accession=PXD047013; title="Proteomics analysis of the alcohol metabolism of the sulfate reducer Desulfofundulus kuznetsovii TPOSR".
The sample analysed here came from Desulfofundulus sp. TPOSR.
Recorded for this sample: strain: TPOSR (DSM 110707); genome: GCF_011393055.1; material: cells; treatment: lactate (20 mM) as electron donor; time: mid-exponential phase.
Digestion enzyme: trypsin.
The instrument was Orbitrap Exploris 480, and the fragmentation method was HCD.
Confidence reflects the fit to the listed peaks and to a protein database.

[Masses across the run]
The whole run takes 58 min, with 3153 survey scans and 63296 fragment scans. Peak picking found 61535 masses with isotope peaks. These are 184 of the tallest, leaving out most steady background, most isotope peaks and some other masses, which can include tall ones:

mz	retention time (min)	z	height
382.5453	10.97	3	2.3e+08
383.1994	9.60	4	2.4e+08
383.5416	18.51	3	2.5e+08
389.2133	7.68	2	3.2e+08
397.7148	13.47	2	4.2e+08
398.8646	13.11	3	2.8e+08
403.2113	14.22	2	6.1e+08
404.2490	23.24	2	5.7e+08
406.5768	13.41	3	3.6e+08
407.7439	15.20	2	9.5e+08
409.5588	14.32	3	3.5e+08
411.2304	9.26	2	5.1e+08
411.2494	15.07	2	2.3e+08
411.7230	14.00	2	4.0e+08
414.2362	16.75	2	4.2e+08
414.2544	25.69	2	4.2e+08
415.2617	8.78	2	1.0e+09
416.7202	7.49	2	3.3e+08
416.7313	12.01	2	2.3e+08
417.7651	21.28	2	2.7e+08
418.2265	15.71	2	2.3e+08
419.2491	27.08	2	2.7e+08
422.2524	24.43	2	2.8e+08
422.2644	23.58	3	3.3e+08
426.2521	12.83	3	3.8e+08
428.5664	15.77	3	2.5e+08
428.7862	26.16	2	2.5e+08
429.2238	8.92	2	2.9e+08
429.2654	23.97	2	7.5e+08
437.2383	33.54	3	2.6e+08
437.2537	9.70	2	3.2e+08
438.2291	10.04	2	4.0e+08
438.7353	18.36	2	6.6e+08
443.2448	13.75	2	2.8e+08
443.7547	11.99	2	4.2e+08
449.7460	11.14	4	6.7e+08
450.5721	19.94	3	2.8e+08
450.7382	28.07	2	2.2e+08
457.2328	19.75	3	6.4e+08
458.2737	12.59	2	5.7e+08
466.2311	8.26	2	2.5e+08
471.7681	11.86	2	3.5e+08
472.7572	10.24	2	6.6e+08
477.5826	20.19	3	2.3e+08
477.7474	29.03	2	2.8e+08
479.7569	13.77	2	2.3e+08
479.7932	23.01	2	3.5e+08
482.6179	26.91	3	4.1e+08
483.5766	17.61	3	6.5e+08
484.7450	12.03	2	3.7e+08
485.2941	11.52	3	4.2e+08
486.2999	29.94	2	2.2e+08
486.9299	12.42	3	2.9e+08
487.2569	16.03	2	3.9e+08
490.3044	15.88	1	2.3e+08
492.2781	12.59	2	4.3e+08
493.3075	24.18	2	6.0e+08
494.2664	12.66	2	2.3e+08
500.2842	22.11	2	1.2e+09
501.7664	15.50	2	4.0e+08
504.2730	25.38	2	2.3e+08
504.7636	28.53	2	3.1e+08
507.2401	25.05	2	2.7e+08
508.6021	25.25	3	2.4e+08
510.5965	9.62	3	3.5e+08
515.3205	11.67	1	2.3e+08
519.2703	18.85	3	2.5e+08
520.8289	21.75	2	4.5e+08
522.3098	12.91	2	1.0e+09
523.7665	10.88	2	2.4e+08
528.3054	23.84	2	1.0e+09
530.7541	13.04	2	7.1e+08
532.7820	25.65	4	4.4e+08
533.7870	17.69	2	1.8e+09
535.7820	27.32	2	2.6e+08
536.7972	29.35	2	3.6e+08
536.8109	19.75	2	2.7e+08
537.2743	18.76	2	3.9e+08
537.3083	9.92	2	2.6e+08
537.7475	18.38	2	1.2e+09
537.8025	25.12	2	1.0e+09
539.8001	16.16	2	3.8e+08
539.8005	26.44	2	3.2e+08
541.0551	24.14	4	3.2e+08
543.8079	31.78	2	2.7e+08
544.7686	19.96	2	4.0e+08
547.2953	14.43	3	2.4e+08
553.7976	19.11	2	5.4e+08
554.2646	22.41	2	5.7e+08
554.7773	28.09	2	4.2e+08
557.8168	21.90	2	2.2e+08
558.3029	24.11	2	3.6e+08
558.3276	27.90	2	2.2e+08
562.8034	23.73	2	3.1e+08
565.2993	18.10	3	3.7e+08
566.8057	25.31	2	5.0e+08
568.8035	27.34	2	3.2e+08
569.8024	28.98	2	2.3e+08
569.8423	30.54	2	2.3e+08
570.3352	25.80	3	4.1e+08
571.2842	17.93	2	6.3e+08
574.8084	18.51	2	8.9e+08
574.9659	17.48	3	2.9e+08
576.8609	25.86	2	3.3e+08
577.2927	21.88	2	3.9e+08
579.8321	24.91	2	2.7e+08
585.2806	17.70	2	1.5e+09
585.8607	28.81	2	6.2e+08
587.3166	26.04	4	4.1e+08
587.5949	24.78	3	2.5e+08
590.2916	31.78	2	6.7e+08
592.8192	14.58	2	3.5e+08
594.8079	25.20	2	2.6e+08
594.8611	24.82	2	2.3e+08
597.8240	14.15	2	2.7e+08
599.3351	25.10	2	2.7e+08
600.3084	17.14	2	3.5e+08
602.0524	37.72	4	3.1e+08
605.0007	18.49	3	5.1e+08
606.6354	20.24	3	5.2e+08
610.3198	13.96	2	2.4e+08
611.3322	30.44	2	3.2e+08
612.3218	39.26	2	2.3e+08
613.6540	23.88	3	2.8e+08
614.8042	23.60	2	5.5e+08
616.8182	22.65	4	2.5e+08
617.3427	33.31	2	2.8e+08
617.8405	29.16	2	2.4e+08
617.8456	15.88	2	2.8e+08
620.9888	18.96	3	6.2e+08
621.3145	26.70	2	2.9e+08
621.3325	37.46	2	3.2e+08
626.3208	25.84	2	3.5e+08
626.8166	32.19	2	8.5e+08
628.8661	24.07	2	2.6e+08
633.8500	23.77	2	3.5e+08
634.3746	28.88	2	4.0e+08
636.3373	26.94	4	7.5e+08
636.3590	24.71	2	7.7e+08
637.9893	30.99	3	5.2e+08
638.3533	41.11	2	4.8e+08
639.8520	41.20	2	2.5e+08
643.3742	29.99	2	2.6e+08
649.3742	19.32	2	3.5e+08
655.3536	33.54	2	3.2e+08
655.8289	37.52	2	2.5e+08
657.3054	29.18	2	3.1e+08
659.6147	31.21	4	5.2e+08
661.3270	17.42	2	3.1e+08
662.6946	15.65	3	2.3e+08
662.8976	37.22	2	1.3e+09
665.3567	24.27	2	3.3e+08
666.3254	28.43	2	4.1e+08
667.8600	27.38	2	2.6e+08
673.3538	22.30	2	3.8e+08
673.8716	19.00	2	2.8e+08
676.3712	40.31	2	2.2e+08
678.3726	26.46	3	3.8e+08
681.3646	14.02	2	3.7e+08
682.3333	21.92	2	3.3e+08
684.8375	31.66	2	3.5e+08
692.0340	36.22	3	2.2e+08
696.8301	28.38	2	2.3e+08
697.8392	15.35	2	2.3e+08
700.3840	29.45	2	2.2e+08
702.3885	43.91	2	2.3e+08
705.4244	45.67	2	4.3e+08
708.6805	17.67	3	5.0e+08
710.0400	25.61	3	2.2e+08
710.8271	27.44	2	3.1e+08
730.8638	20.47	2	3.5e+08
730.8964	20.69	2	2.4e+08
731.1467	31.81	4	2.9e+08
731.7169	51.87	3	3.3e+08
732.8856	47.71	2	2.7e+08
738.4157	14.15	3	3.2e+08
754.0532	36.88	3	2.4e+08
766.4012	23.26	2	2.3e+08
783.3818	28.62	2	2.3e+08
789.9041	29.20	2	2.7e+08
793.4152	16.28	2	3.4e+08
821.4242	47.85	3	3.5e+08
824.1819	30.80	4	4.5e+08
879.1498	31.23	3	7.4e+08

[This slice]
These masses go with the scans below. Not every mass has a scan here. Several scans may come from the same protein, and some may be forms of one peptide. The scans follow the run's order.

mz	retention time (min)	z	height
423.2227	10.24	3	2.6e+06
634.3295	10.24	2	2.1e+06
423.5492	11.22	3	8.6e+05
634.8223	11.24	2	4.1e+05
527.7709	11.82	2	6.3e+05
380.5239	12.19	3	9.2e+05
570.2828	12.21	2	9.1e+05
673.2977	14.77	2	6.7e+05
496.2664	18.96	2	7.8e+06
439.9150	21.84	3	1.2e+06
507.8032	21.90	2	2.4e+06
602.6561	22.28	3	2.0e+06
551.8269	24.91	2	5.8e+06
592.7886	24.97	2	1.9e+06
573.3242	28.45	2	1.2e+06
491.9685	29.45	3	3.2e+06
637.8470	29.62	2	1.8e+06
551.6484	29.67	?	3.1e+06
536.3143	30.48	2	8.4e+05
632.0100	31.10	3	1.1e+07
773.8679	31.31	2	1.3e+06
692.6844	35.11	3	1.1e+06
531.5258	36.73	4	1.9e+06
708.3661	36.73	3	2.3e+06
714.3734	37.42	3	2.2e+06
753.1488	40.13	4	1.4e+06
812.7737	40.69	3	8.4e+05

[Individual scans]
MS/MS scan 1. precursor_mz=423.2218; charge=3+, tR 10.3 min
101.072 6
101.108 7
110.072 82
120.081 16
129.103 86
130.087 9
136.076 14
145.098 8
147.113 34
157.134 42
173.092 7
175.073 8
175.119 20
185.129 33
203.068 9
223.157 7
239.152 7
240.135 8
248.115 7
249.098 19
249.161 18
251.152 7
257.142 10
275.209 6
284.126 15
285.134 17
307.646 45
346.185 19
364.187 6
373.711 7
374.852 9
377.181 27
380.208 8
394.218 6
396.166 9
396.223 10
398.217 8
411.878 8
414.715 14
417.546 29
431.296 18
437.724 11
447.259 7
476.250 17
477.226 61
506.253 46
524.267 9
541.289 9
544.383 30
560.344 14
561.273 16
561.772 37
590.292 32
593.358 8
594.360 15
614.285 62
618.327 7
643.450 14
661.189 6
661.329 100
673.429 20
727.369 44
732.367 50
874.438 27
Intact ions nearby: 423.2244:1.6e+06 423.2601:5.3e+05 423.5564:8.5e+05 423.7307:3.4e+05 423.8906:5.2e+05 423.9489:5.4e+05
Ions assigned:
175.119 → y1 +R
346.185 → y3 +NG
477.226 → y4 +M
614.285 → y5 +H
307.646 → y5^2
727.369 → y6 +I
364.187 → y6^2
874.438 → y7 +F
437.724 → y7^2
506.253 → y8^2 +H
394.218 → b3 +KQH
541.289 → b4 +F
396.223 → b6^2 +IH
561.772 → y9-NH3^2
239.152 → b2-H2O
240.135 → b2-NH3
524.267 → b4-NH3
101.108 → a1
417.546 → parent-NH3^3
223.157 → internal IH-CO
251.152 → internal IH
257.142 → internal HF-CO
285.134 → internal HF
398.217 → internal HFI
101.072 → imm(Q)
110.072 → imm(H)
120.081 → imm(F)
Interpretation: KQHFIHMNGR
Estimated probability: 99%
Source protein: Beta-ketoacyl-[acyl-carrier-protein] synthase III (fabH, A0A1M6ELZ2, Desulfofundulus thermosubterraneus)

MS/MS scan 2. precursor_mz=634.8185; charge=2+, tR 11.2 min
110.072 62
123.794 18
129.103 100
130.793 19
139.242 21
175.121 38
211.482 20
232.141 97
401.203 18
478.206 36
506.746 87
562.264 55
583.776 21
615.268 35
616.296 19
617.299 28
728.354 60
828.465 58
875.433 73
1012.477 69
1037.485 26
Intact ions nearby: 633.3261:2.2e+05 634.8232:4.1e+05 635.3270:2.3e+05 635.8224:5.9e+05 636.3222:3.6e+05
Compared with scan 1, this peptide measures about 0.98 Da heavier. Recurring here: that scan's y1. Moved by the same mass, divided by the ion's charge: scan 1's y4 to 478.206, y5 to 615.268, y6 to 728.354, y7 to 875.433, y8^2 to 506.746.
Ions assigned:
175.121 → y1 +R
232.141 → y2 +G
478.206 → y4 +MN[Deamidated]
615.268 → y5 +H
728.354 → y6 +I
875.433 → y7 +F
1012.477 → y8 +H
506.746 → y8^2
1037.485 → b8
562.264 → y9-NH3^2
110.072 → imm(H)
Interpretation: KQHFIHMN[Deamidated]GR
Estimated probability: 90%
Source protein: Beta-ketoacyl-[acyl-carrier-protein] synthase III (fabH, A0A1M6ELZ2, Desulfofundulus thermosubterraneus)

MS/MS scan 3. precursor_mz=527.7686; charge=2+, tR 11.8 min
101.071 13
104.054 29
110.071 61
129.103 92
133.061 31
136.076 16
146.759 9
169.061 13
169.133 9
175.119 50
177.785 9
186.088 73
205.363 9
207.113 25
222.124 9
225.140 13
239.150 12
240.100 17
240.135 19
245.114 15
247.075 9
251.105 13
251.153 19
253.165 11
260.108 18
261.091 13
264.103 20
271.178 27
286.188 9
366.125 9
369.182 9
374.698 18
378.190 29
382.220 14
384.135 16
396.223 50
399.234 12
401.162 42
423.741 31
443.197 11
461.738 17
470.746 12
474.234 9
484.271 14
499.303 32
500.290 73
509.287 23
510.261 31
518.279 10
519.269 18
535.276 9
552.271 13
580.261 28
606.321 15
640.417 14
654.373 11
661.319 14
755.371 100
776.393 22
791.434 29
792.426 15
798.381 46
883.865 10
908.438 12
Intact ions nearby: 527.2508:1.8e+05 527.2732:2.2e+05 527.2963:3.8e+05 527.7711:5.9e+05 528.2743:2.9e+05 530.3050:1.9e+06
Against scan 1, the neutral mass is about 213.12 Da lighter. Shared peaks include that scan's b6^2. Shifted by that mass: that scan's y3 to 133.061 (y1 here), y4 to 264.103 (y2 here), y5 to 401.162 (y3 here), y7 to 661.319 (y5 here).
Ions assigned:
133.061 → y1 +N
264.103 → y2 +M
401.162 → y3 +H
661.319 → y5 +FI
798.381 → y6 +H
654.373 → b5
791.434 → b6 +H
396.223 → b6^2
461.738 → b7^2 +M
247.075 → y2-NH3
384.135 → y3-NH3
239.150 → b2-H2O
240.135 → b2-NH3
535.276 → internal HFIH
101.071 → imm(Q)
104.054 → imm(M)
110.071 → imm(H)
Interpretation: KQHFIHMN
Estimated probability: 98%
Source protein: Beta-ketoacyl-[acyl-carrier-protein] synthase III (fabH, A0A1M6ELZ2, Desulfofundulus thermosubterraneus)

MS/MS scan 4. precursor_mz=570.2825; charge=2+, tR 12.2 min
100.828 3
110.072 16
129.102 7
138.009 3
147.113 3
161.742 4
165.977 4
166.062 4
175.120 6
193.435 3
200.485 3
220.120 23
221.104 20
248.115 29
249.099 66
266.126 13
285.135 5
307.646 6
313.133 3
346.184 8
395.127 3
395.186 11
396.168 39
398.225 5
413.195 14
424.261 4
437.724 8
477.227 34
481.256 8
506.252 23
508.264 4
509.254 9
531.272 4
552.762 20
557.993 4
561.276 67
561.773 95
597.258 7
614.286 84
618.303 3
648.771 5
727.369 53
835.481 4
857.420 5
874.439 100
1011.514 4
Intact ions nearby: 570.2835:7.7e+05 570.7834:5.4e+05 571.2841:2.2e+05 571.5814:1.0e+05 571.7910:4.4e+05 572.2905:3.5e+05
Compared with scan 1, the neutral mass is about 128.09 Da lighter. Recurring here: scan 1's y3, y4, y5, y5^2, y6, y7, y7^2 and y8^2. Shifted by that mass: scan 1's b3 to 266.126 (b2 here), b4 to 413.195 (b3 here).
Ions assigned:
175.120 → y1 +R
346.184 → y3 +NG
477.227 → y4 +M
614.286 → y5 +H
307.646 → y5^2
727.369 → y6 +I
874.439 → y7 +F
437.724 → y7^2
506.252 → y8^2 +H
266.126 → b2 +QH
413.195 → b3 +F
597.258 → y5-NH3
857.420 → y7-NH3
248.115 → b2-H2O
249.099 → b2-NH3
395.186 → b3-H2O
396.168 → b3-NH3
508.264 → b4-H2O
509.254 → b4-NH3
561.276 → parent-H2O^2
561.773 → parent-NH3^2
285.135 → internal HF
110.072 → imm(H)
Interpretation: QHFIHMNGR
Estimated probability: 99%
Source protein: Beta-ketoacyl-[acyl-carrier-protein] synthase III (fabH, A0A1M6ELZ2, Desulfofundulus thermosubterraneus)

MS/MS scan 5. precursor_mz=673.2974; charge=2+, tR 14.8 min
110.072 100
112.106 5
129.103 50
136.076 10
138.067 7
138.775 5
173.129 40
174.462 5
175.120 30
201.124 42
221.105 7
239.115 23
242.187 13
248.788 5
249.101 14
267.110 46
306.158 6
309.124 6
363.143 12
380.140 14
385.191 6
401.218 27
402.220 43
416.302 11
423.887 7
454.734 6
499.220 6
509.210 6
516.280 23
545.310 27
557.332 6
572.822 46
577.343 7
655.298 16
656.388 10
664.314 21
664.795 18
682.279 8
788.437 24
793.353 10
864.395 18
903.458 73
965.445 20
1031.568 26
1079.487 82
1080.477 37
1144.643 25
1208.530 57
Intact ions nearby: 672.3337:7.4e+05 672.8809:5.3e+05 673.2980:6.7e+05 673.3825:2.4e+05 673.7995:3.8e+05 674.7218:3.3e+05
Ions assigned:
175.120 → y1 +R
664.314 → y4 +YYY
793.353 → y5 +E
864.395 → y6 +A
965.445 → y7 +T
1079.487 → y8 +N
1208.530 → y9 +E
267.110 → b2 +HE
682.279 → b6
249.101 → b2-H2O
363.143 → b3-H2O
239.115 → a2
110.072 → imm(H)
136.076 → imm(Y)
Interpretation: HENTAEYYYR
Estimated probability: 99%
Source protein: Site-specific DNA-methyltransferase (adenine-specific) (SAMN02745219_03023, A0A1M6L0U3, Desulfofundulus thermosubterraneus)

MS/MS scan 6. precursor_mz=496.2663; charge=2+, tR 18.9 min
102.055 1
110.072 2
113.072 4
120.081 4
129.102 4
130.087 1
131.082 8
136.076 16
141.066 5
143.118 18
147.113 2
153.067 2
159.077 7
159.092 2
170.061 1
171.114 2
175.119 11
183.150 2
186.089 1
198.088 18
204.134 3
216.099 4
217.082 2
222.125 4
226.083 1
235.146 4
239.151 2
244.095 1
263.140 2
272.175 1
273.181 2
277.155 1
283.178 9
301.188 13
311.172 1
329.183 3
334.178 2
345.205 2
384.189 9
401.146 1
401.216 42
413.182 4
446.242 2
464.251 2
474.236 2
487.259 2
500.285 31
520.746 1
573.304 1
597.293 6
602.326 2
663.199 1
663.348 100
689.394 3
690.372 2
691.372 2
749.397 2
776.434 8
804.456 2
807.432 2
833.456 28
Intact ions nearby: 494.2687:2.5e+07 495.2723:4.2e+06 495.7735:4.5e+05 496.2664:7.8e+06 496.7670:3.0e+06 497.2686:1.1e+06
Ions assigned:
175.119 → y1 +R
401.216 → y3 +PE
500.285 → y4 +V
663.348 → y5 +Y
776.434 → y6 +I
833.456 → y7 +G
159.077 → b2 +GT
216.099 → b3 +G
329.183 → b4 +I
384.189 → y3-NH3
141.066 → b2-H2O
198.088 → b3-H2O
311.172 → b4-H2O
474.236 → b5-H2O
573.304 → b6-H2O
131.082 → a2
301.188 → a4
487.259 → parent-H2O^2
143.118 → internal GI-CO
171.114 → internal GI
235.146 → internal YV-CO
263.140 → internal YV
277.155 → internal IY
334.178 → internal GIY
102.055 → imm(E)
136.076 → imm(Y)
Interpretation: GTGIYVPER
Estimated probability: 99%
Source protein: Beta-ketoacyl-[acyl-carrier-protein] synthase III (fabH, A0A1M6ELZ2, Desulfofundulus thermosubterraneus)

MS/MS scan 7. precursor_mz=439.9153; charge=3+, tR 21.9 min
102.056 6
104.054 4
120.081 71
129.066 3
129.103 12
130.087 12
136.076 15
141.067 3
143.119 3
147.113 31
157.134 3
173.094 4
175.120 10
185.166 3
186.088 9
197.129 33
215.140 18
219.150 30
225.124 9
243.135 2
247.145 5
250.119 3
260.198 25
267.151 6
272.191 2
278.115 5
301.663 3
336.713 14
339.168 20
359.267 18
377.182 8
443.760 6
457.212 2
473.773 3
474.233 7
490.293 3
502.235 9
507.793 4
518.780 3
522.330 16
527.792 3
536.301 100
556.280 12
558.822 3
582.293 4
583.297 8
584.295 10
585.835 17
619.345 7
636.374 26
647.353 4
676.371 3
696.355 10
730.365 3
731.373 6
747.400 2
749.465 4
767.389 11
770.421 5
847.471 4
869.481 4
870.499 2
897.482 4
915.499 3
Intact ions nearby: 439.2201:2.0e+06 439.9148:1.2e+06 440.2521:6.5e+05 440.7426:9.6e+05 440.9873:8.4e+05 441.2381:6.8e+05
Ions assigned:
175.120 → y1 +R
272.191 → y4^2 +IVR
336.713 → y5^2 +E
443.760 → y7^2 +VD
507.793 → y8^2 +Q
536.301 → y9^2 +G
585.835 → y10^2 +V
247.145 → b2 +FV
770.421 → y6-NH3
869.481 → y7-NH3
527.792 → y9-NH3^2
219.150 → a2
102.056 → imm(E)
120.081 → imm(F)
Interpretation: FVGQVDEIVRR
Estimated probability: 99%
Source protein: Type III pantothenate kinase (coaX, A0A1M6JX74, Desulfofundulus thermosubterraneus)

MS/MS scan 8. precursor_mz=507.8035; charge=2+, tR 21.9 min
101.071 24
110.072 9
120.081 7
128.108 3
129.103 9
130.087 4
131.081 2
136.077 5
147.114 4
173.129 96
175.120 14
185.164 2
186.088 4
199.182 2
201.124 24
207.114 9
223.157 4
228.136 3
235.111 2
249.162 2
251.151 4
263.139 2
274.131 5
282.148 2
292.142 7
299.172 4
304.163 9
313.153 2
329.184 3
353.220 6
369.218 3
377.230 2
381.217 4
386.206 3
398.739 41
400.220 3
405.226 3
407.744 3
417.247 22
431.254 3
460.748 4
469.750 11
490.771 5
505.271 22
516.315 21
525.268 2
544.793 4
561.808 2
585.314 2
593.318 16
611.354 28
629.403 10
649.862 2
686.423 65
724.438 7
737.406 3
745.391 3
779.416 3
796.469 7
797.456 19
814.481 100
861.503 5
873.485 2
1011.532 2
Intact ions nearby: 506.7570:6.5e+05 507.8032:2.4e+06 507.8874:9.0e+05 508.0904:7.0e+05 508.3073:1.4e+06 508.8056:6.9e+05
Ions assigned:
175.120 → y1 +R
304.163 → y2 +E
417.247 → y3 +I
516.315 → y4 +V
629.403 → y5 +L
686.423 → y6 +G
814.481 → y7 +Q
407.744 → y7^2
201.124 → b2 +TV
329.184 → b3 +Q
386.206 → b4 +G
400.220 → y3-NH3
796.469 → y7-H2O
797.456 → y7-NH3
398.739 → y7-H2O^2
173.129 → a2
186.088 → internal QG
228.136 → internal VQ
299.172 → internal QGL
101.071 → imm(Q)
Interpretation: TVQGLVIER
Estimated probability: 99%
Source protein: Putative radical SAM enzyme, TIGR03279 family (SAMN02745219_02026, A0A1M6HI74, Desulfofundulus thermosubterraneus)

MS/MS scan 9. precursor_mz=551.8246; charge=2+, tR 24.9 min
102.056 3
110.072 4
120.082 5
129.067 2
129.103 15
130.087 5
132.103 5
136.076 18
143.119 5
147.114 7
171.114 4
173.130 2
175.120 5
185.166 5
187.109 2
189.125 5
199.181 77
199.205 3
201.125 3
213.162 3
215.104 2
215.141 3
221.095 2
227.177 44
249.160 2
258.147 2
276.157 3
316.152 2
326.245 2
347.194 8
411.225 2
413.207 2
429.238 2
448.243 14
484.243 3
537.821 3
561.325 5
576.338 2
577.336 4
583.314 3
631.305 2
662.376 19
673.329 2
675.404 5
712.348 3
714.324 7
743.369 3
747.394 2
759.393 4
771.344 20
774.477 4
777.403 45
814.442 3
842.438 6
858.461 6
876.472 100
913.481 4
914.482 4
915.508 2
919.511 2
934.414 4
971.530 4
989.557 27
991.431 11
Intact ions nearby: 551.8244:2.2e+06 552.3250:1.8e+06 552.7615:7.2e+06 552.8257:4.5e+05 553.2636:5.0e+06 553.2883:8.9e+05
Ions assigned:
147.114 → y1 +K
276.157 → y2 +E
347.194 → y3 +A
448.243 → y4 +T
561.325 → y5 +L
662.376 → y6 +T
777.403 → y7 +D
876.472 → y8 +V
989.557 → y9 +L
227.177 → b2 +IL
326.245 → b3 +V
129.103 → y1-H2O
130.087 → y1-NH3
258.147 → y2-H2O
759.393 → y7-H2O
858.461 → y8-H2O
199.181 → a2
185.166 → internal LV-CO
187.109 → internal VD-CO
213.162 → internal LV
215.104 → internal VD
215.141 → internal TL
316.152 → internal VDT
429.238 → internal LVDT
102.056 → imm(E)
Interpretation: ILVDTLTAEK
Estimated probability: 99%
Source protein: Glycosyltransferase involved in cell wall bisynthesis (SAMN02745219_02528, A0A1M6J6Q0, Desulfofundulus thermosubterraneus)
Looks chimeric with: LGYGGGFYDR [z=2] - b2 171.114, y1 175.120, y6 714.324, y7 771.344, y8 934.414, y9 991.431

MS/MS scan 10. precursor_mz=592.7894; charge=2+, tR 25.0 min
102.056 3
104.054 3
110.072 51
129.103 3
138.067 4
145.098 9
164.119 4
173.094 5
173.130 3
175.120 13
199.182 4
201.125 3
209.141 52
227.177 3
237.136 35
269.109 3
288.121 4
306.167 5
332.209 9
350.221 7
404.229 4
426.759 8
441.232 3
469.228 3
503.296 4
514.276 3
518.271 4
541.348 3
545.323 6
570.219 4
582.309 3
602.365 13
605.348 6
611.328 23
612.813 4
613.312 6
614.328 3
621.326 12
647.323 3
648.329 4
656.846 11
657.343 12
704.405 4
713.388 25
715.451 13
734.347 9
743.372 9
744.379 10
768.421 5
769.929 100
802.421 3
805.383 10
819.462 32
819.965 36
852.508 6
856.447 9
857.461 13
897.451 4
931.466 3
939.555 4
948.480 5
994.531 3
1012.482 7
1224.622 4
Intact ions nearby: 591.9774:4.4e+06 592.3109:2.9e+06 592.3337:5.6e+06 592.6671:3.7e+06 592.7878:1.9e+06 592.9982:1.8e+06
Ions assigned:
175.120 → y1 +R
605.348 → y5
768.421 → y6 +Y
897.451 → y7 +E
1012.482 → y8 +D
173.094 → b2 +TA
288.121 → b3 +D
541.348 → y5-CH4SO
948.480 → y8-CH4SO
145.098 → a2
102.056 → imm(E)
104.054 → imm(M)
Interpretation: TADEYGM[Oxidation]LLR
Estimated probability: 90%
Source protein: Type III pantothenate kinase (coaX, A0A1M6JX74, Desulfofundulus thermosubterraneus)
Looks chimeric with: SLMHLVVAGTR [z=2] - b2 201.125, y4 404.229, b4 469.228, y5 503.296, b5 582.309, y6 602.365, y7 715.451, y8 852.508

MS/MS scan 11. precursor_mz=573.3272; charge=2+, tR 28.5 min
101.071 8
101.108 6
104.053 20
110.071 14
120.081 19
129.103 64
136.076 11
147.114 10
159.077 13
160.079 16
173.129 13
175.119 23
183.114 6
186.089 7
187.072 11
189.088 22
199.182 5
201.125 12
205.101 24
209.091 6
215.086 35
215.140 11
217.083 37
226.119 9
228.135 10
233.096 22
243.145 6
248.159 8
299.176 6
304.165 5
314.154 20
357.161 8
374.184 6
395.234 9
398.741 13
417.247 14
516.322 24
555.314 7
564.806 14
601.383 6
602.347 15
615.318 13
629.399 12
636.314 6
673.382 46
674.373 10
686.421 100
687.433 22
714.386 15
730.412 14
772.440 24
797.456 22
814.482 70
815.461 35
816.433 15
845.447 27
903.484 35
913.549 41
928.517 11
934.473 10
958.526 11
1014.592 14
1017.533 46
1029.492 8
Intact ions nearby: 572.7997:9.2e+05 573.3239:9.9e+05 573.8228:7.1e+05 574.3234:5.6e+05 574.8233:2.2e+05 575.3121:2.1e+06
Against scan 8, the neutral mass is about 131.05 Da heavier. The peaks in common include that scan's y1, y2, y3, y5, y6 and y7.
Ions assigned:
175.119 → y1 +R
304.165 → y2 +E
417.247 → y3 +I
629.399 → y5 +LV
686.421 → y6 +G
814.482 → y7 +Q
913.549 → y8 +V
1014.592 → y9 +T
233.096 → b2 +MT
797.456 → y7-NH3
398.741 → y7-H2O^2
215.086 → b2-H2O
314.154 → b3-H2O
205.101 → a2
564.806 → parent-NH3^2
101.071 → imm(Q)
104.053 → imm(M)
Interpretation: MTVQGLVIER
Estimated probability: 90%
Source protein: Putative radical SAM enzyme, TIGR03279 family (SAMN02745219_02026, A0A1M6HI74, Desulfofundulus thermosubterraneus)

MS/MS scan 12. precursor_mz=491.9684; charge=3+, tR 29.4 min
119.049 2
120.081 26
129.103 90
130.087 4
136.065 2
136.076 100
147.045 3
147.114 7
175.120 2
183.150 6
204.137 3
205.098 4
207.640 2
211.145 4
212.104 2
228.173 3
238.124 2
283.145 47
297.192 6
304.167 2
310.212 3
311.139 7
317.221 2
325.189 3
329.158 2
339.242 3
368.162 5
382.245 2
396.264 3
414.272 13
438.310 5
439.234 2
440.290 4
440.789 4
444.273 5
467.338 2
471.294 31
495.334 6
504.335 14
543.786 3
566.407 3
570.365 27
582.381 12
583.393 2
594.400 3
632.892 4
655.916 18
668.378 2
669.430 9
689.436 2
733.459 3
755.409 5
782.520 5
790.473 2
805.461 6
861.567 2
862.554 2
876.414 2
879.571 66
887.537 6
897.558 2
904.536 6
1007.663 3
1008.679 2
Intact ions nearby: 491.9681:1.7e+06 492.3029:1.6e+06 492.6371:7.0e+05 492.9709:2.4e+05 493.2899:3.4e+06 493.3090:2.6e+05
Ions assigned:
147.114 → y1 +K
317.221 → y3 +GI
414.272 → y4 +P
207.640 → y4^2
471.294 → y5 +G
570.365 → y6 +V
669.430 → y7 +V
782.520 → y8 +L
879.571 → y9 +P
440.290 → y9^2
1007.663 → y10 +K
504.335 → y10^2
582.381 → y12^2 +GV
655.916 → y13^2 +F
311.139 → b2 +YF
368.162 → b3 +G
805.461 → b7
904.536 → b8 +V
129.103 → y1-H2O
130.087 → y1-NH3
396.264 → y4-H2O
862.554 → y9-NH3
283.145 → a2
183.150 → internal PL-CO
205.098 → internal FG
211.145 → internal PL
212.104 → internal GPG
228.173 → internal VK
304.167 → internal FGV
310.212 → internal PLV
325.189 → internal GPGI
339.242 → internal KPL
382.245 → internal GVKP
438.310 → internal VKPL
120.081 → imm(F)
136.076 → imm(Y)
440.789 → y9^2 isotope
Interpretation: YFGVKPLVVGPGIK
Estimated probability: 99%
Source protein: Type III pantothenate kinase (coaX, A0A1M6JX74, Desulfofundulus thermosubterraneus)

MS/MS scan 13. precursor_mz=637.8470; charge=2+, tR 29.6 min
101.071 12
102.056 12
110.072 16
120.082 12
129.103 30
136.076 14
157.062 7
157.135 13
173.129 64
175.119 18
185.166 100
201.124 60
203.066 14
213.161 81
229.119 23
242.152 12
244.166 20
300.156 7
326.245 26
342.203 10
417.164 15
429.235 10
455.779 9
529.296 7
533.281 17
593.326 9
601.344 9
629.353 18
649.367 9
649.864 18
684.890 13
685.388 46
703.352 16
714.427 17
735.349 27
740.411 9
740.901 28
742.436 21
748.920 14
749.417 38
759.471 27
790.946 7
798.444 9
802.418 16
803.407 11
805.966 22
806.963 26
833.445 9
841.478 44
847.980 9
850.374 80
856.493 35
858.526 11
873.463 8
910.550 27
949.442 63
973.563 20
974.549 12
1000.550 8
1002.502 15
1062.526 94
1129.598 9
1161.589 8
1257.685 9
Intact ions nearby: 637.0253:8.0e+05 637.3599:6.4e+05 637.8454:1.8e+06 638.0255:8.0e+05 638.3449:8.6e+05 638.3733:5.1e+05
Ions assigned:
175.119 → y1 +R
533.281 → y4 +ATW
735.349 → y6 +SD
850.374 → y7 +D
949.442 → y8 +V
1062.526 → y9 +L
1161.589 → y10 +V
213.161 → b2 +IV
326.245 → b3 +L
185.166 → a2
417.164 → internal VDSD
Interpretation: IVLVDSDATWR
Estimated probability: 99%
Source protein: Stage 0 sporulation protein A homolog (SAMN02745219_02633, A0A1M6JKL3, Desulfofundulus thermosubterraneus)

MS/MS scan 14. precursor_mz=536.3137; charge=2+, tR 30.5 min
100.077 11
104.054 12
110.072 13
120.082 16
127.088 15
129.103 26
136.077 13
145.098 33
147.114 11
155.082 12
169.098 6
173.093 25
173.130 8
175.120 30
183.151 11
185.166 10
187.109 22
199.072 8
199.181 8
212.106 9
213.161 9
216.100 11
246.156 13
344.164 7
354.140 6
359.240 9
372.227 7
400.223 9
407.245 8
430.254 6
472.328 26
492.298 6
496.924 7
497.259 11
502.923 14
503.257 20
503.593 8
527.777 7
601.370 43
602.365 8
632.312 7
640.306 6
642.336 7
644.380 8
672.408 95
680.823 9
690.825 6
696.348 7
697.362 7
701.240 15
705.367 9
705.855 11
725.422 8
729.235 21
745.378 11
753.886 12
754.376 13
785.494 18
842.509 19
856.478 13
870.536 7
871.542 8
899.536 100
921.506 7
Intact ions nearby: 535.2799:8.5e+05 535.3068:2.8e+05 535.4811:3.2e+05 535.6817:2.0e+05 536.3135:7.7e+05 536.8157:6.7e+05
Ions assigned:
175.120 → y1 +R
246.156 → y2 +A
359.240 → y3 +I
472.328 → y4 +L
601.370 → y5 +E
672.408 → y6 +A
785.494 → y7 +L
842.509 → y8 +G
899.536 → y9 +G
173.093 → b2 +AT
400.223 → b5 +GGL
155.082 → b2-H2O
212.106 → b3-H2O
145.098 → a2
372.227 → a5
216.100 → internal TGG
Interpretation: ATGGLAELIAR
Estimated probability: 99%
Source protein: Type III pantothenate kinase (coaX, A0A1M6JX74, Desulfofundulus thermosubterraneus)

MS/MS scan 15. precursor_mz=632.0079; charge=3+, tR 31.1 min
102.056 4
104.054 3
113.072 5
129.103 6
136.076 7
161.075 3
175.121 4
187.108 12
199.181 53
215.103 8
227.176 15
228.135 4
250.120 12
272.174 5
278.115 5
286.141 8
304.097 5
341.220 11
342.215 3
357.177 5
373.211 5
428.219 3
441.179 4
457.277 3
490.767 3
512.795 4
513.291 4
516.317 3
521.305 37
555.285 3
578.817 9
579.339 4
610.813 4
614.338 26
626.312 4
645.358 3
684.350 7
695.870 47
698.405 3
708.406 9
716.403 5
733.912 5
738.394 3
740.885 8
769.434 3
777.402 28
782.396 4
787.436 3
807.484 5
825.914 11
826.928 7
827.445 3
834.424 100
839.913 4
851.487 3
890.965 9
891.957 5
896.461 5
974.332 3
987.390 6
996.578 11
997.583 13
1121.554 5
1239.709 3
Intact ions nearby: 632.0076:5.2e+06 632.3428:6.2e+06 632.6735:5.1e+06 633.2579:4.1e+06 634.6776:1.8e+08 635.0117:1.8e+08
Ions assigned:
175.121 → y1 +R
272.174 → y2 +P
457.277 → y8^2
521.305 → y9^2 +Q
578.817 → y10^2 +D
614.338 → y11^2 +A
695.870 → y12^2 +Y
777.402 → y13^2 +Y
834.424 → y14^2 +N
890.965 → y15^2 +I
227.176 → b2 +LI
341.220 → b3 +N
512.795 → y9-NH3^2
825.914 → y14-NH3^2
199.181 → a2
228.135 → internal IN
250.120 → internal NY-CO
278.115 → internal NY
441.179 → internal NYY
104.054 → imm(M)
136.076 → imm(Y)
Interpretation: LINYYADQGLMLARPR
Estimated probability: 99%
Source protein: Amino-acid N-acetyltransferase (SAMN02745219_02502, A0A1M6J4G6, Desulfofundulus thermosubterraneus)

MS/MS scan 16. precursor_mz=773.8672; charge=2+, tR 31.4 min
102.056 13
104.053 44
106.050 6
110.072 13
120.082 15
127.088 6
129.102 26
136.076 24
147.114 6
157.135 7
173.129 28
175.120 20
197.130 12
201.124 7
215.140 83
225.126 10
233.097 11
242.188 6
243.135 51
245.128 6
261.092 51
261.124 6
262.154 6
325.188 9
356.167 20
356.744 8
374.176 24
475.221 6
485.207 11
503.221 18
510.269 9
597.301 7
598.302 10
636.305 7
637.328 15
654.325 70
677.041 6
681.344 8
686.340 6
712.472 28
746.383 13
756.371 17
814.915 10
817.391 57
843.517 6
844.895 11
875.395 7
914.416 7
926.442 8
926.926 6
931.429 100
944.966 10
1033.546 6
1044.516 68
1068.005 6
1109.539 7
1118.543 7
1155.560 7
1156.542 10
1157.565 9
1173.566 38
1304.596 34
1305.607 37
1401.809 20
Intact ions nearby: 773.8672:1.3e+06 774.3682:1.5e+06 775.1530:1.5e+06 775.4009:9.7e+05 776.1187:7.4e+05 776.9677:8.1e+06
Ions assigned:
175.120 → y1 +R
262.154 → y2 +S
510.269 → y4 +TF
597.301 → y5 +S
654.325 → y6 +G
817.391 → y7 +Y
931.429 → y8 +N
1044.516 → y9 +L
1173.566 → y10 +E
1304.596 → y11 +M
243.135 → b2 +EI
374.176 → b3 +M
503.221 → b4 +E
245.128 → y2-NH3
636.305 → y6-H2O
914.416 → y8-NH3
1155.560 → y10-H2O
1156.542 → y10-NH3
225.126 → b2-H2O
356.167 → b3-H2O
485.207 → b4-H2O
598.302 → b5-H2O
875.395 → b7-H2O
102.056 → a1
215.140 → a2
475.221 → a4
233.097 → internal ME-CO
261.092 → internal ME
104.053 → imm(M)
120.082 → imm(F)
136.076 → imm(Y)
1305.607 → y11 isotope
Interpretation: EIMELNYGSTFSR
Estimated probability: 99%
Source protein: Fur family transcriptional regulator, peroxide stress response regulator (SAMN02745219_02805, A0A1M6K7E9, Desulfofundulus thermosubterraneus)

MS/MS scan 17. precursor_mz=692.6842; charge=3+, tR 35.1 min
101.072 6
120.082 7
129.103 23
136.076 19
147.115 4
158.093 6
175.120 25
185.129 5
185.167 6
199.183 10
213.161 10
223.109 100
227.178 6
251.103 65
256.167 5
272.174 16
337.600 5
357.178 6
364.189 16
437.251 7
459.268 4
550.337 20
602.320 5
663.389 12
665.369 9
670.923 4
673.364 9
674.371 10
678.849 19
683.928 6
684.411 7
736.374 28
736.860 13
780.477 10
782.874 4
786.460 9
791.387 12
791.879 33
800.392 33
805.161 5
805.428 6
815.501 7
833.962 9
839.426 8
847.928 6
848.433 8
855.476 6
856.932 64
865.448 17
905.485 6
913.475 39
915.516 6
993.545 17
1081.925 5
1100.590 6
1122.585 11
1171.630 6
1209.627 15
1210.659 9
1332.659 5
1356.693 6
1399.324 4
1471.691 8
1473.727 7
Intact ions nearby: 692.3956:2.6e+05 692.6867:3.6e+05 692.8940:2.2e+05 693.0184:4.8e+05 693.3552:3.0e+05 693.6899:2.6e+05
Ions assigned:
175.120 → y1 +R
437.251 → y3 +VY
550.337 → y4 +I
665.369 → y5 +D
865.448 → y7 +EA
993.545 → y8 +K
1122.585 → y9 +E
1209.627 → y10 +S
1356.693 → y11 +F
678.849 → y11^2
800.392 → y13^2 +QD
856.932 → y14^2 +L
913.475 → y15^2 +I
251.103 → b2 +SY
364.189 → b3 +I
158.093 → y1-NH3
848.433 → y7-NH3
791.387 → y13-H2O^2
791.879 → y13-NH3^2
847.928 → y14-H2O^2
459.268 → b4-H2O
223.109 → a2
185.167 → internal IV-CO
199.183 → internal IL-CO
213.161 → internal IV
227.178 → internal IL
357.178 → internal LQD
101.072 → imm(Q)
120.082 → imm(F)
136.076 → imm(Y)
Interpretation: SYILQDFSEKEADIVYR
Estimated probability: 99%
Source protein: Predicted transposase YdaD (SAMN02745219_03508, A0A1M6MR81, Desulfofundulus thermosubterraneus)

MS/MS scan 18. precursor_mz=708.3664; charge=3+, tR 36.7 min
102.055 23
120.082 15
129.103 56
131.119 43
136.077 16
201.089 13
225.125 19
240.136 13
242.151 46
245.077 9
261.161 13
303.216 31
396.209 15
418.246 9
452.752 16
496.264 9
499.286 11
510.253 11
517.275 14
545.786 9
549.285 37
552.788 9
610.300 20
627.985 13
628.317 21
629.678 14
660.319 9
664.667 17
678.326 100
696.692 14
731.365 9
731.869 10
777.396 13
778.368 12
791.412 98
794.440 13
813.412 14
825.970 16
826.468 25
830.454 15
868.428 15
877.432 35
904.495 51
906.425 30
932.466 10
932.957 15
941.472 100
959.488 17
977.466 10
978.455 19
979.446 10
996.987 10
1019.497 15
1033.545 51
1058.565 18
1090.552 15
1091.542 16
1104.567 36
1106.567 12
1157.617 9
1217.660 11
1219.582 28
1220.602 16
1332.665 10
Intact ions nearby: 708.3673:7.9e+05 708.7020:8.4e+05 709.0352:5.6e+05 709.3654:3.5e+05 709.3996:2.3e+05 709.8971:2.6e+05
Ions assigned:
303.216 → y2 +RK
418.246 → y3 +D
549.285 → y4 +M
678.326 → y5 +E
791.412 → y6 +L
396.209 → y6^2
904.495 → y7 +L
452.752 → y7^2
1033.545 → y8 +E
517.275 → y8^2
1104.567 → y9 +A
552.788 → y9^2
1217.660 → y10 +L
731.365 → y12^2 +DE
877.432 → y14^2 +EY
941.472 → y15^2 +K
627.985 → y15^3
242.151 → b2 +LQ
499.286 → b4 +KE
777.396 → b6 +YD
906.425 → b7 +E
1019.497 → b8 +L
510.253 → b8^2
1090.552 → b9 +A
545.786 → b9^2
1219.582 → b10 +E
610.300 → b10^2
1332.665 → b11 +L
129.103 → y1-H2O
660.319 → y5-H2O
868.428 → y14-H2O^2
932.466 → y15-H2O^2
932.957 → y15-NH3^2
996.987 → y16-NH3^2
225.125 → b2-NH3
201.089 → internal AE
245.077 → internal DE
102.055 → imm(E)
136.077 → imm(Y)
628.317 → y15^3 isotope
731.869 → y12^2 isotope
Interpretation: LQKEYDELAELLEMDRK
Estimated probability: 99%
Source protein: Cell division protein ZapA (SAMN02745219_01381, A0A1M6F6M1, Desulfofundulus thermosubterraneus)

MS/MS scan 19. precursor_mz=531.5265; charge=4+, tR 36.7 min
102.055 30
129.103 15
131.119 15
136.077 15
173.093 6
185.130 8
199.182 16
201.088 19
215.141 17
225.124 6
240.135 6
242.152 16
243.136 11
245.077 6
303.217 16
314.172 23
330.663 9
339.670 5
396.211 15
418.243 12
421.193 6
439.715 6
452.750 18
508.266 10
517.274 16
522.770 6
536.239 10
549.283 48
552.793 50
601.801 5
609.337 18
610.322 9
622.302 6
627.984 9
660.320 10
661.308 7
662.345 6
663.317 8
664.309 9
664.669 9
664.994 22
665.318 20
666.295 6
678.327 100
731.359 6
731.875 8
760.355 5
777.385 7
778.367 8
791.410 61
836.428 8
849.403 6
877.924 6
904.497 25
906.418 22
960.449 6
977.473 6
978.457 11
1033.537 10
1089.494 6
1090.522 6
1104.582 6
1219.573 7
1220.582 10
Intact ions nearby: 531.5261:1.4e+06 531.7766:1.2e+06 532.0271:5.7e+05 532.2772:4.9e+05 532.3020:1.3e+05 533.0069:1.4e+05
The same neutral mass as scan 18, at another charge and at about the same time. Recurring here: that scan's y7, y7^2, y8, y8^2, y9, y9^2, y12^2 and y15^3.
Ions assigned:
303.217 → y2 +RK
418.243 → y3 +D
549.283 → y4 +M
678.327 → y5 +E
339.670 → y5^2
791.410 → y6 +L
396.211 → y6^2
904.497 → y7 +L
452.750 → y7^2
1033.537 → y8 +E
517.274 → y8^2
1104.582 → y9 +A
552.793 → y9^2
609.337 → y10^2 +L
731.359 → y12^2 +DE
627.984 → y15^3 +KEY
242.152 → b2 +LQ
662.345 → b5 +KEY
777.385 → b6 +D
906.418 → b7 +E
1219.573 → b10 +LAE
129.103 → y1-H2O
660.320 → y5-H2O
661.308 → y5-NH3
330.663 → y5-H2O^2
508.266 → y8-H2O^2
225.124 → b2-NH3
760.355 → b6-NH3
173.093 → internal AE-CO
185.130 → internal LA
201.088 → internal AE
215.141 → internal EL-CO
243.136 → internal EL
245.077 → internal DE
314.172 → internal ELA
536.239 → internal KEYD
102.055 → imm(E)
136.077 → imm(Y)
1220.582 → b10 isotope
Interpretation: LQKEYDELAELLEMDRK
Estimated probability: 99%
Source protein: Cell division protein ZapA (SAMN02745219_01381, A0A1M6F6M1, Desulfofundulus thermosubterraneus)

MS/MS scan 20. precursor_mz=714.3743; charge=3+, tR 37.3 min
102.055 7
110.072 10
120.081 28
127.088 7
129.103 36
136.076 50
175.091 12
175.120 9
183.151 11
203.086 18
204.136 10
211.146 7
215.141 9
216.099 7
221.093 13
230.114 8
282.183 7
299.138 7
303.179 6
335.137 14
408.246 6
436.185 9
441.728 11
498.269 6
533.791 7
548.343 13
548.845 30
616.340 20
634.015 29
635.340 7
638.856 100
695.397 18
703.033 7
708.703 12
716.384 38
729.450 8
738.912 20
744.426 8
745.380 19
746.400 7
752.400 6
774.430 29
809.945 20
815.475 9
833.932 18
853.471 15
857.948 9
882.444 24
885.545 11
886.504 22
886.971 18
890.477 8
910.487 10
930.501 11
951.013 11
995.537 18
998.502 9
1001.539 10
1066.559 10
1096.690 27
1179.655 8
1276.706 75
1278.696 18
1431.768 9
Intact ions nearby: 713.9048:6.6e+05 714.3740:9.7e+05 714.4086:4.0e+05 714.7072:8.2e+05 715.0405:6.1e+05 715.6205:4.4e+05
Ions assigned:
175.120 → y1 +R
303.179 → y3 +AG
616.340 → y6 +ALE
745.380 → y7 +E
882.444 → y8 +H
441.728 → y8^2
995.537 → y9 +L
498.269 → y9^2
1066.559 → y10 +A
533.791 → y10^2
1179.655 → y11 +L
1276.706 → y12 +P
638.856 → y12^2
695.397 → y13^2 +I
738.912 → y14^2 +S
774.430 → y15^2 +A
809.945 → y16^2 +A
853.471 → y17^2 +S
221.093 → b2 +YG
335.137 → b3 +N
436.185 → b4 +T
708.703 → parent-NH3^3
183.151 → internal IP-CO
211.146 → internal IP
216.099 → internal NT
230.114 → internal SAA
282.183 → internal PLA
102.055 → imm(E)
110.072 → imm(H)
136.076 → imm(Y)
Interpretation: YGNTSAASIPLALHEALEAGR
Estimated probability: 99%
Source protein: Beta-ketoacyl-[acyl-carrier-protein] synthase III (fabH, A0A1M6ELZ2, Desulfofundulus thermosubterraneus)

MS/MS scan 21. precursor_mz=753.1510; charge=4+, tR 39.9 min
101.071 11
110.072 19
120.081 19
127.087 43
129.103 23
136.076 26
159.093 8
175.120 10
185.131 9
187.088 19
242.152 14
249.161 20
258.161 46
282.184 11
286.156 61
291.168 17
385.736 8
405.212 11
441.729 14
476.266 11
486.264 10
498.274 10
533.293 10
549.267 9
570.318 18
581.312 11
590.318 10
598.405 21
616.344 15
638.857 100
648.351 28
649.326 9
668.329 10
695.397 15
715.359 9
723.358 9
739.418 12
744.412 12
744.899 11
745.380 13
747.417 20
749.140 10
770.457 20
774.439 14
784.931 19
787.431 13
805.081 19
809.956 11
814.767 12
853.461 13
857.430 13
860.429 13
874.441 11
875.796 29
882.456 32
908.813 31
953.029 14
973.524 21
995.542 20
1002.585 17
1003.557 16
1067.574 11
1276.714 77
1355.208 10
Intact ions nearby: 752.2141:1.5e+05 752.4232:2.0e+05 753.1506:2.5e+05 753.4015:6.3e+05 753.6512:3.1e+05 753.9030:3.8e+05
Ions assigned:
175.120 → y1 +R
616.344 → y6
745.380 → y7 +E
882.456 → y8 +H
441.729 → y8^2
995.542 → y9 +L
498.274 → y9^2
590.318 → y11^2 +LA
1276.714 → y12 +P
638.857 → y12^2
695.397 → y13^2 +I
774.439 → y15^2 +AS
809.956 → y16^2 +A
853.461 → y17^2 +S
875.796 → y25^3
908.813 → y26^3 +V
286.156 → b2 +VW
581.312 → b5-NH3
723.358 → b13-NH3^2
258.161 → a2
185.131 → internal LA
282.184 → internal PLA
110.072 → imm(H)
136.076 → imm(Y)
159.093 → imm(W)
Interpretation: VWVNVDRYGNTSAASIPLALHEALT[Formyl]AGR
Estimated probability: 35%
Not ruled out: other, 65%
Source protein: a variant or close relative of Beta-ketoacyl-[acyl-carrier-protein] synthase III (fabH, A0A1M6ELZ2, Desulfofundulus thermosubterraneus), if the peptide is right

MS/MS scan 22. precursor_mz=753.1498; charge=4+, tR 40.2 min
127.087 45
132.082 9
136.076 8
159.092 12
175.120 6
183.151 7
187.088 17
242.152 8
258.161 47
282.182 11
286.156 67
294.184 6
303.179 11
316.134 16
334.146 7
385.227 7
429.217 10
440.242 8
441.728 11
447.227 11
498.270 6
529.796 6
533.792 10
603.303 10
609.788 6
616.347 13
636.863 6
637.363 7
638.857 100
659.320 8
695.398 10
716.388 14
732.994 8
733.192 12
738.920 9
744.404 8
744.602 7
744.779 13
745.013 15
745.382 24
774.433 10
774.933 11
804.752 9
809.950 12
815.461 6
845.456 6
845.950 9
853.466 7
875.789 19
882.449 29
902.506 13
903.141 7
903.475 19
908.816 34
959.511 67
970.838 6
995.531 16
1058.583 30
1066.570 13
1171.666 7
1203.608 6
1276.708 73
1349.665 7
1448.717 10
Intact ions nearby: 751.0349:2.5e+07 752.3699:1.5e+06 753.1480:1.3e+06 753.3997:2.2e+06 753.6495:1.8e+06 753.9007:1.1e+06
Ions assigned:
175.120 → y1 +R
303.179 → y3 +AG
616.347 → y6 +ALT[Formyl]
745.382 → y7 +E
882.449 → y8 +H
441.728 → y8^2
995.531 → y9 +L
498.270 → y9^2
1066.570 → y10 +A
533.792 → y10^2
1276.708 → y12 +PL
638.857 → y12^2
695.398 → y13^2 +I
738.920 → y14^2 +S
774.433 → y15^2 +A
809.950 → y16^2 +A
853.466 → y17^2 +S
804.752 → y23^3
875.789 → y25^3 +NV
908.816 → y26^3 +V
970.838 → y27^3 +W
286.156 → b2 +VW
385.227 → b3 +V
1203.608 → b10
903.141 → b25^3
258.161 → a2
282.182 → internal PLA
136.076 → imm(Y)
159.092 → imm(W)
774.933 → y15^2 isotope
903.475 → b25^3 isotope
Interpretation: VWVNVDRYGNTSAASIPLALHEALT[Formyl]AGR
Estimated probability: 85%
Not ruled out: other, 15%
Source protein: a variant or close relative of Beta-ketoacyl-[acyl-carrier-protein] synthase III (fabH, A0A1M6ELZ2, Desulfofundulus thermosubterraneus)

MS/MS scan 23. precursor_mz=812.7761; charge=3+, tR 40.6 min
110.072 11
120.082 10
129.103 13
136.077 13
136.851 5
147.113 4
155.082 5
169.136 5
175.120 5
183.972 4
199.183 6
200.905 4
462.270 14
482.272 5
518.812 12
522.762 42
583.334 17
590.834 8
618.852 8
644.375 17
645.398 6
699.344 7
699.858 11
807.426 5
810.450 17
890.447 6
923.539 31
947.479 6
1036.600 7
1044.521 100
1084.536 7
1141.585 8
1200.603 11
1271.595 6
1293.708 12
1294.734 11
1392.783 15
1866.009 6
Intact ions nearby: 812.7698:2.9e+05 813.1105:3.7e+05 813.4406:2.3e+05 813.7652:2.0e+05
Ions assigned:
175.120 → y1 +R
644.375 → y6
890.447 → y8 +MD
947.479 → y9 +G
1044.521 → y10 +P
522.762 → y10^2
1200.603 → y12 +GV
810.450 → b7
923.539 → b8 +I
462.270 → b8^2
1036.600 → b9 +I
518.812 → b9^2
583.334 → b10^2 +E
618.852 → b11^2 +A
1293.708 → b12 +G
1392.783 → b13 +V
155.082 → internal PG
Interpretation: SRQPDLLIIEAGVPGMDGLEVAR
Estimated probability: 99%
Source protein: Stage 0 sporulation protein A homolog (SAMN02745219_02633, A0A1M6JKL3, Desulfofundulus thermosubterraneus)

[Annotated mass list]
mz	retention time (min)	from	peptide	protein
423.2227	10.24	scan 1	KQHFIHMNGR	fabH
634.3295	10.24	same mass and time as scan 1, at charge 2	KQHFIHMNGR	fabH
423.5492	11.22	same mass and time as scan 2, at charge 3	KQHFIHMN[Deamidated]GR	fabH
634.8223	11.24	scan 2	KQHFIHMN[Deamidated]GR	fabH
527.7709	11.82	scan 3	KQHFIHMN	fabH
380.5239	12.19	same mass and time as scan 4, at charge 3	QHFIHMNGR	fabH
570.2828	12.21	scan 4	QHFIHMNGR	fabH
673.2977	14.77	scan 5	HENTAEYYYR	Site-specific DNA-methyltransferase (adenine-specific) (A0A1M6L0U3)
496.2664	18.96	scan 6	GTGIYVPER	fabH
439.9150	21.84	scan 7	FVGQVDEIVRR	coaX
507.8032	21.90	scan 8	TVQGLVIER	Putative radical SAM enzyme, TIGR03279 family (A0A1M6HI74)
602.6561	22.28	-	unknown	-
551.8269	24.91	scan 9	ILVDTLTAEK	Glycosyltransferase involved in cell wall bisynthesis (A0A1M6J6Q0)
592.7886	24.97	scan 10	TADEYGM[Oxidation]LLR	coaX
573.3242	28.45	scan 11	MTVQGLVIER	Putative radical SAM enzyme, TIGR03279 family (A0A1M6HI74)
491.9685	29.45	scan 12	YFGVKPLVVGPGIK	coaX
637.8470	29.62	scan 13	IVLVDSDATWR	Stage 0 sporulation protein A homolog (A0A1M6JKL3)
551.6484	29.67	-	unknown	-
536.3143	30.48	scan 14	ATGGLAELIAR	coaX
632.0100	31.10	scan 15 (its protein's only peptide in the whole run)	LINYYADQGLMLARPR	Amino-acid N-acetyltransferase (A0A1M6J4G6) (rests on one peptide)
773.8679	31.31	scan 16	EIMELNYGSTFSR	Fur family transcriptional regulator, peroxide stress response regulator (A0A1M6K7E9)
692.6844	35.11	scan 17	SYILQDFSEKEADIVYR	Predicted transposase YdaD (A0A1M6MR81)
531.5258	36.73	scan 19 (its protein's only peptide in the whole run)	LQKEYDELAELLEMDRK	Cell division protein ZapA (A0A1M6F6M1) (rests on one peptide)
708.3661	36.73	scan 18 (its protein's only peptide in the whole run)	LQKEYDELAELLEMDRK	Cell division protein ZapA (A0A1M6F6M1) (rests on one peptide)
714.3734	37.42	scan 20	YGNTSAASIPLALHEALEAGR	fabH
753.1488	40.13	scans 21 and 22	VWVNVDRYGNTSAASIPLALHEALT[Formyl]AGR	a variant or close relative of fabH
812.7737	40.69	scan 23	SRQPDLLIIEAGVPGMDGLEVAR	Stage 0 sporulation protein A homolog (A0A1M6JKL3)

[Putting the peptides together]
- Scans 1, 2, 3, 4, 6, 20 and 22: 6 peptides of Beta-ketoacyl-[acyl-carrier-protein] synthase III (fabH, A0A1M6ELZ2, Desulfofundulus thermosubterraneus) or of its close relatives. Scan 21 may belong here too.
- Scans 7, 10, 12 and 14: 4 peptides of Type III pantothenate kinase (coaX, A0A1M6JX74, Desulfofundulus thermosubterraneus). These scans cover residues 35-44, 80-93, 196-206 and 219-229 of its 258 residues.
- Scans 8 and 11: 2 peptides of Putative radical SAM enzyme, TIGR03279 family (SAMN02745219_02026, A0A1M6HI74, Desulfofundulus thermosubterraneus). These scans cover residues 1-10 of its 436 residues.
- Scans 13 and 23: 2 peptides of Stage 0 sporulation protein A homolog (SAMN02745219_02633, A0A1M6JKL3, Desulfofundulus thermosubterraneus). These scans cover residues 6-16 and 46-68 of its 193 residues.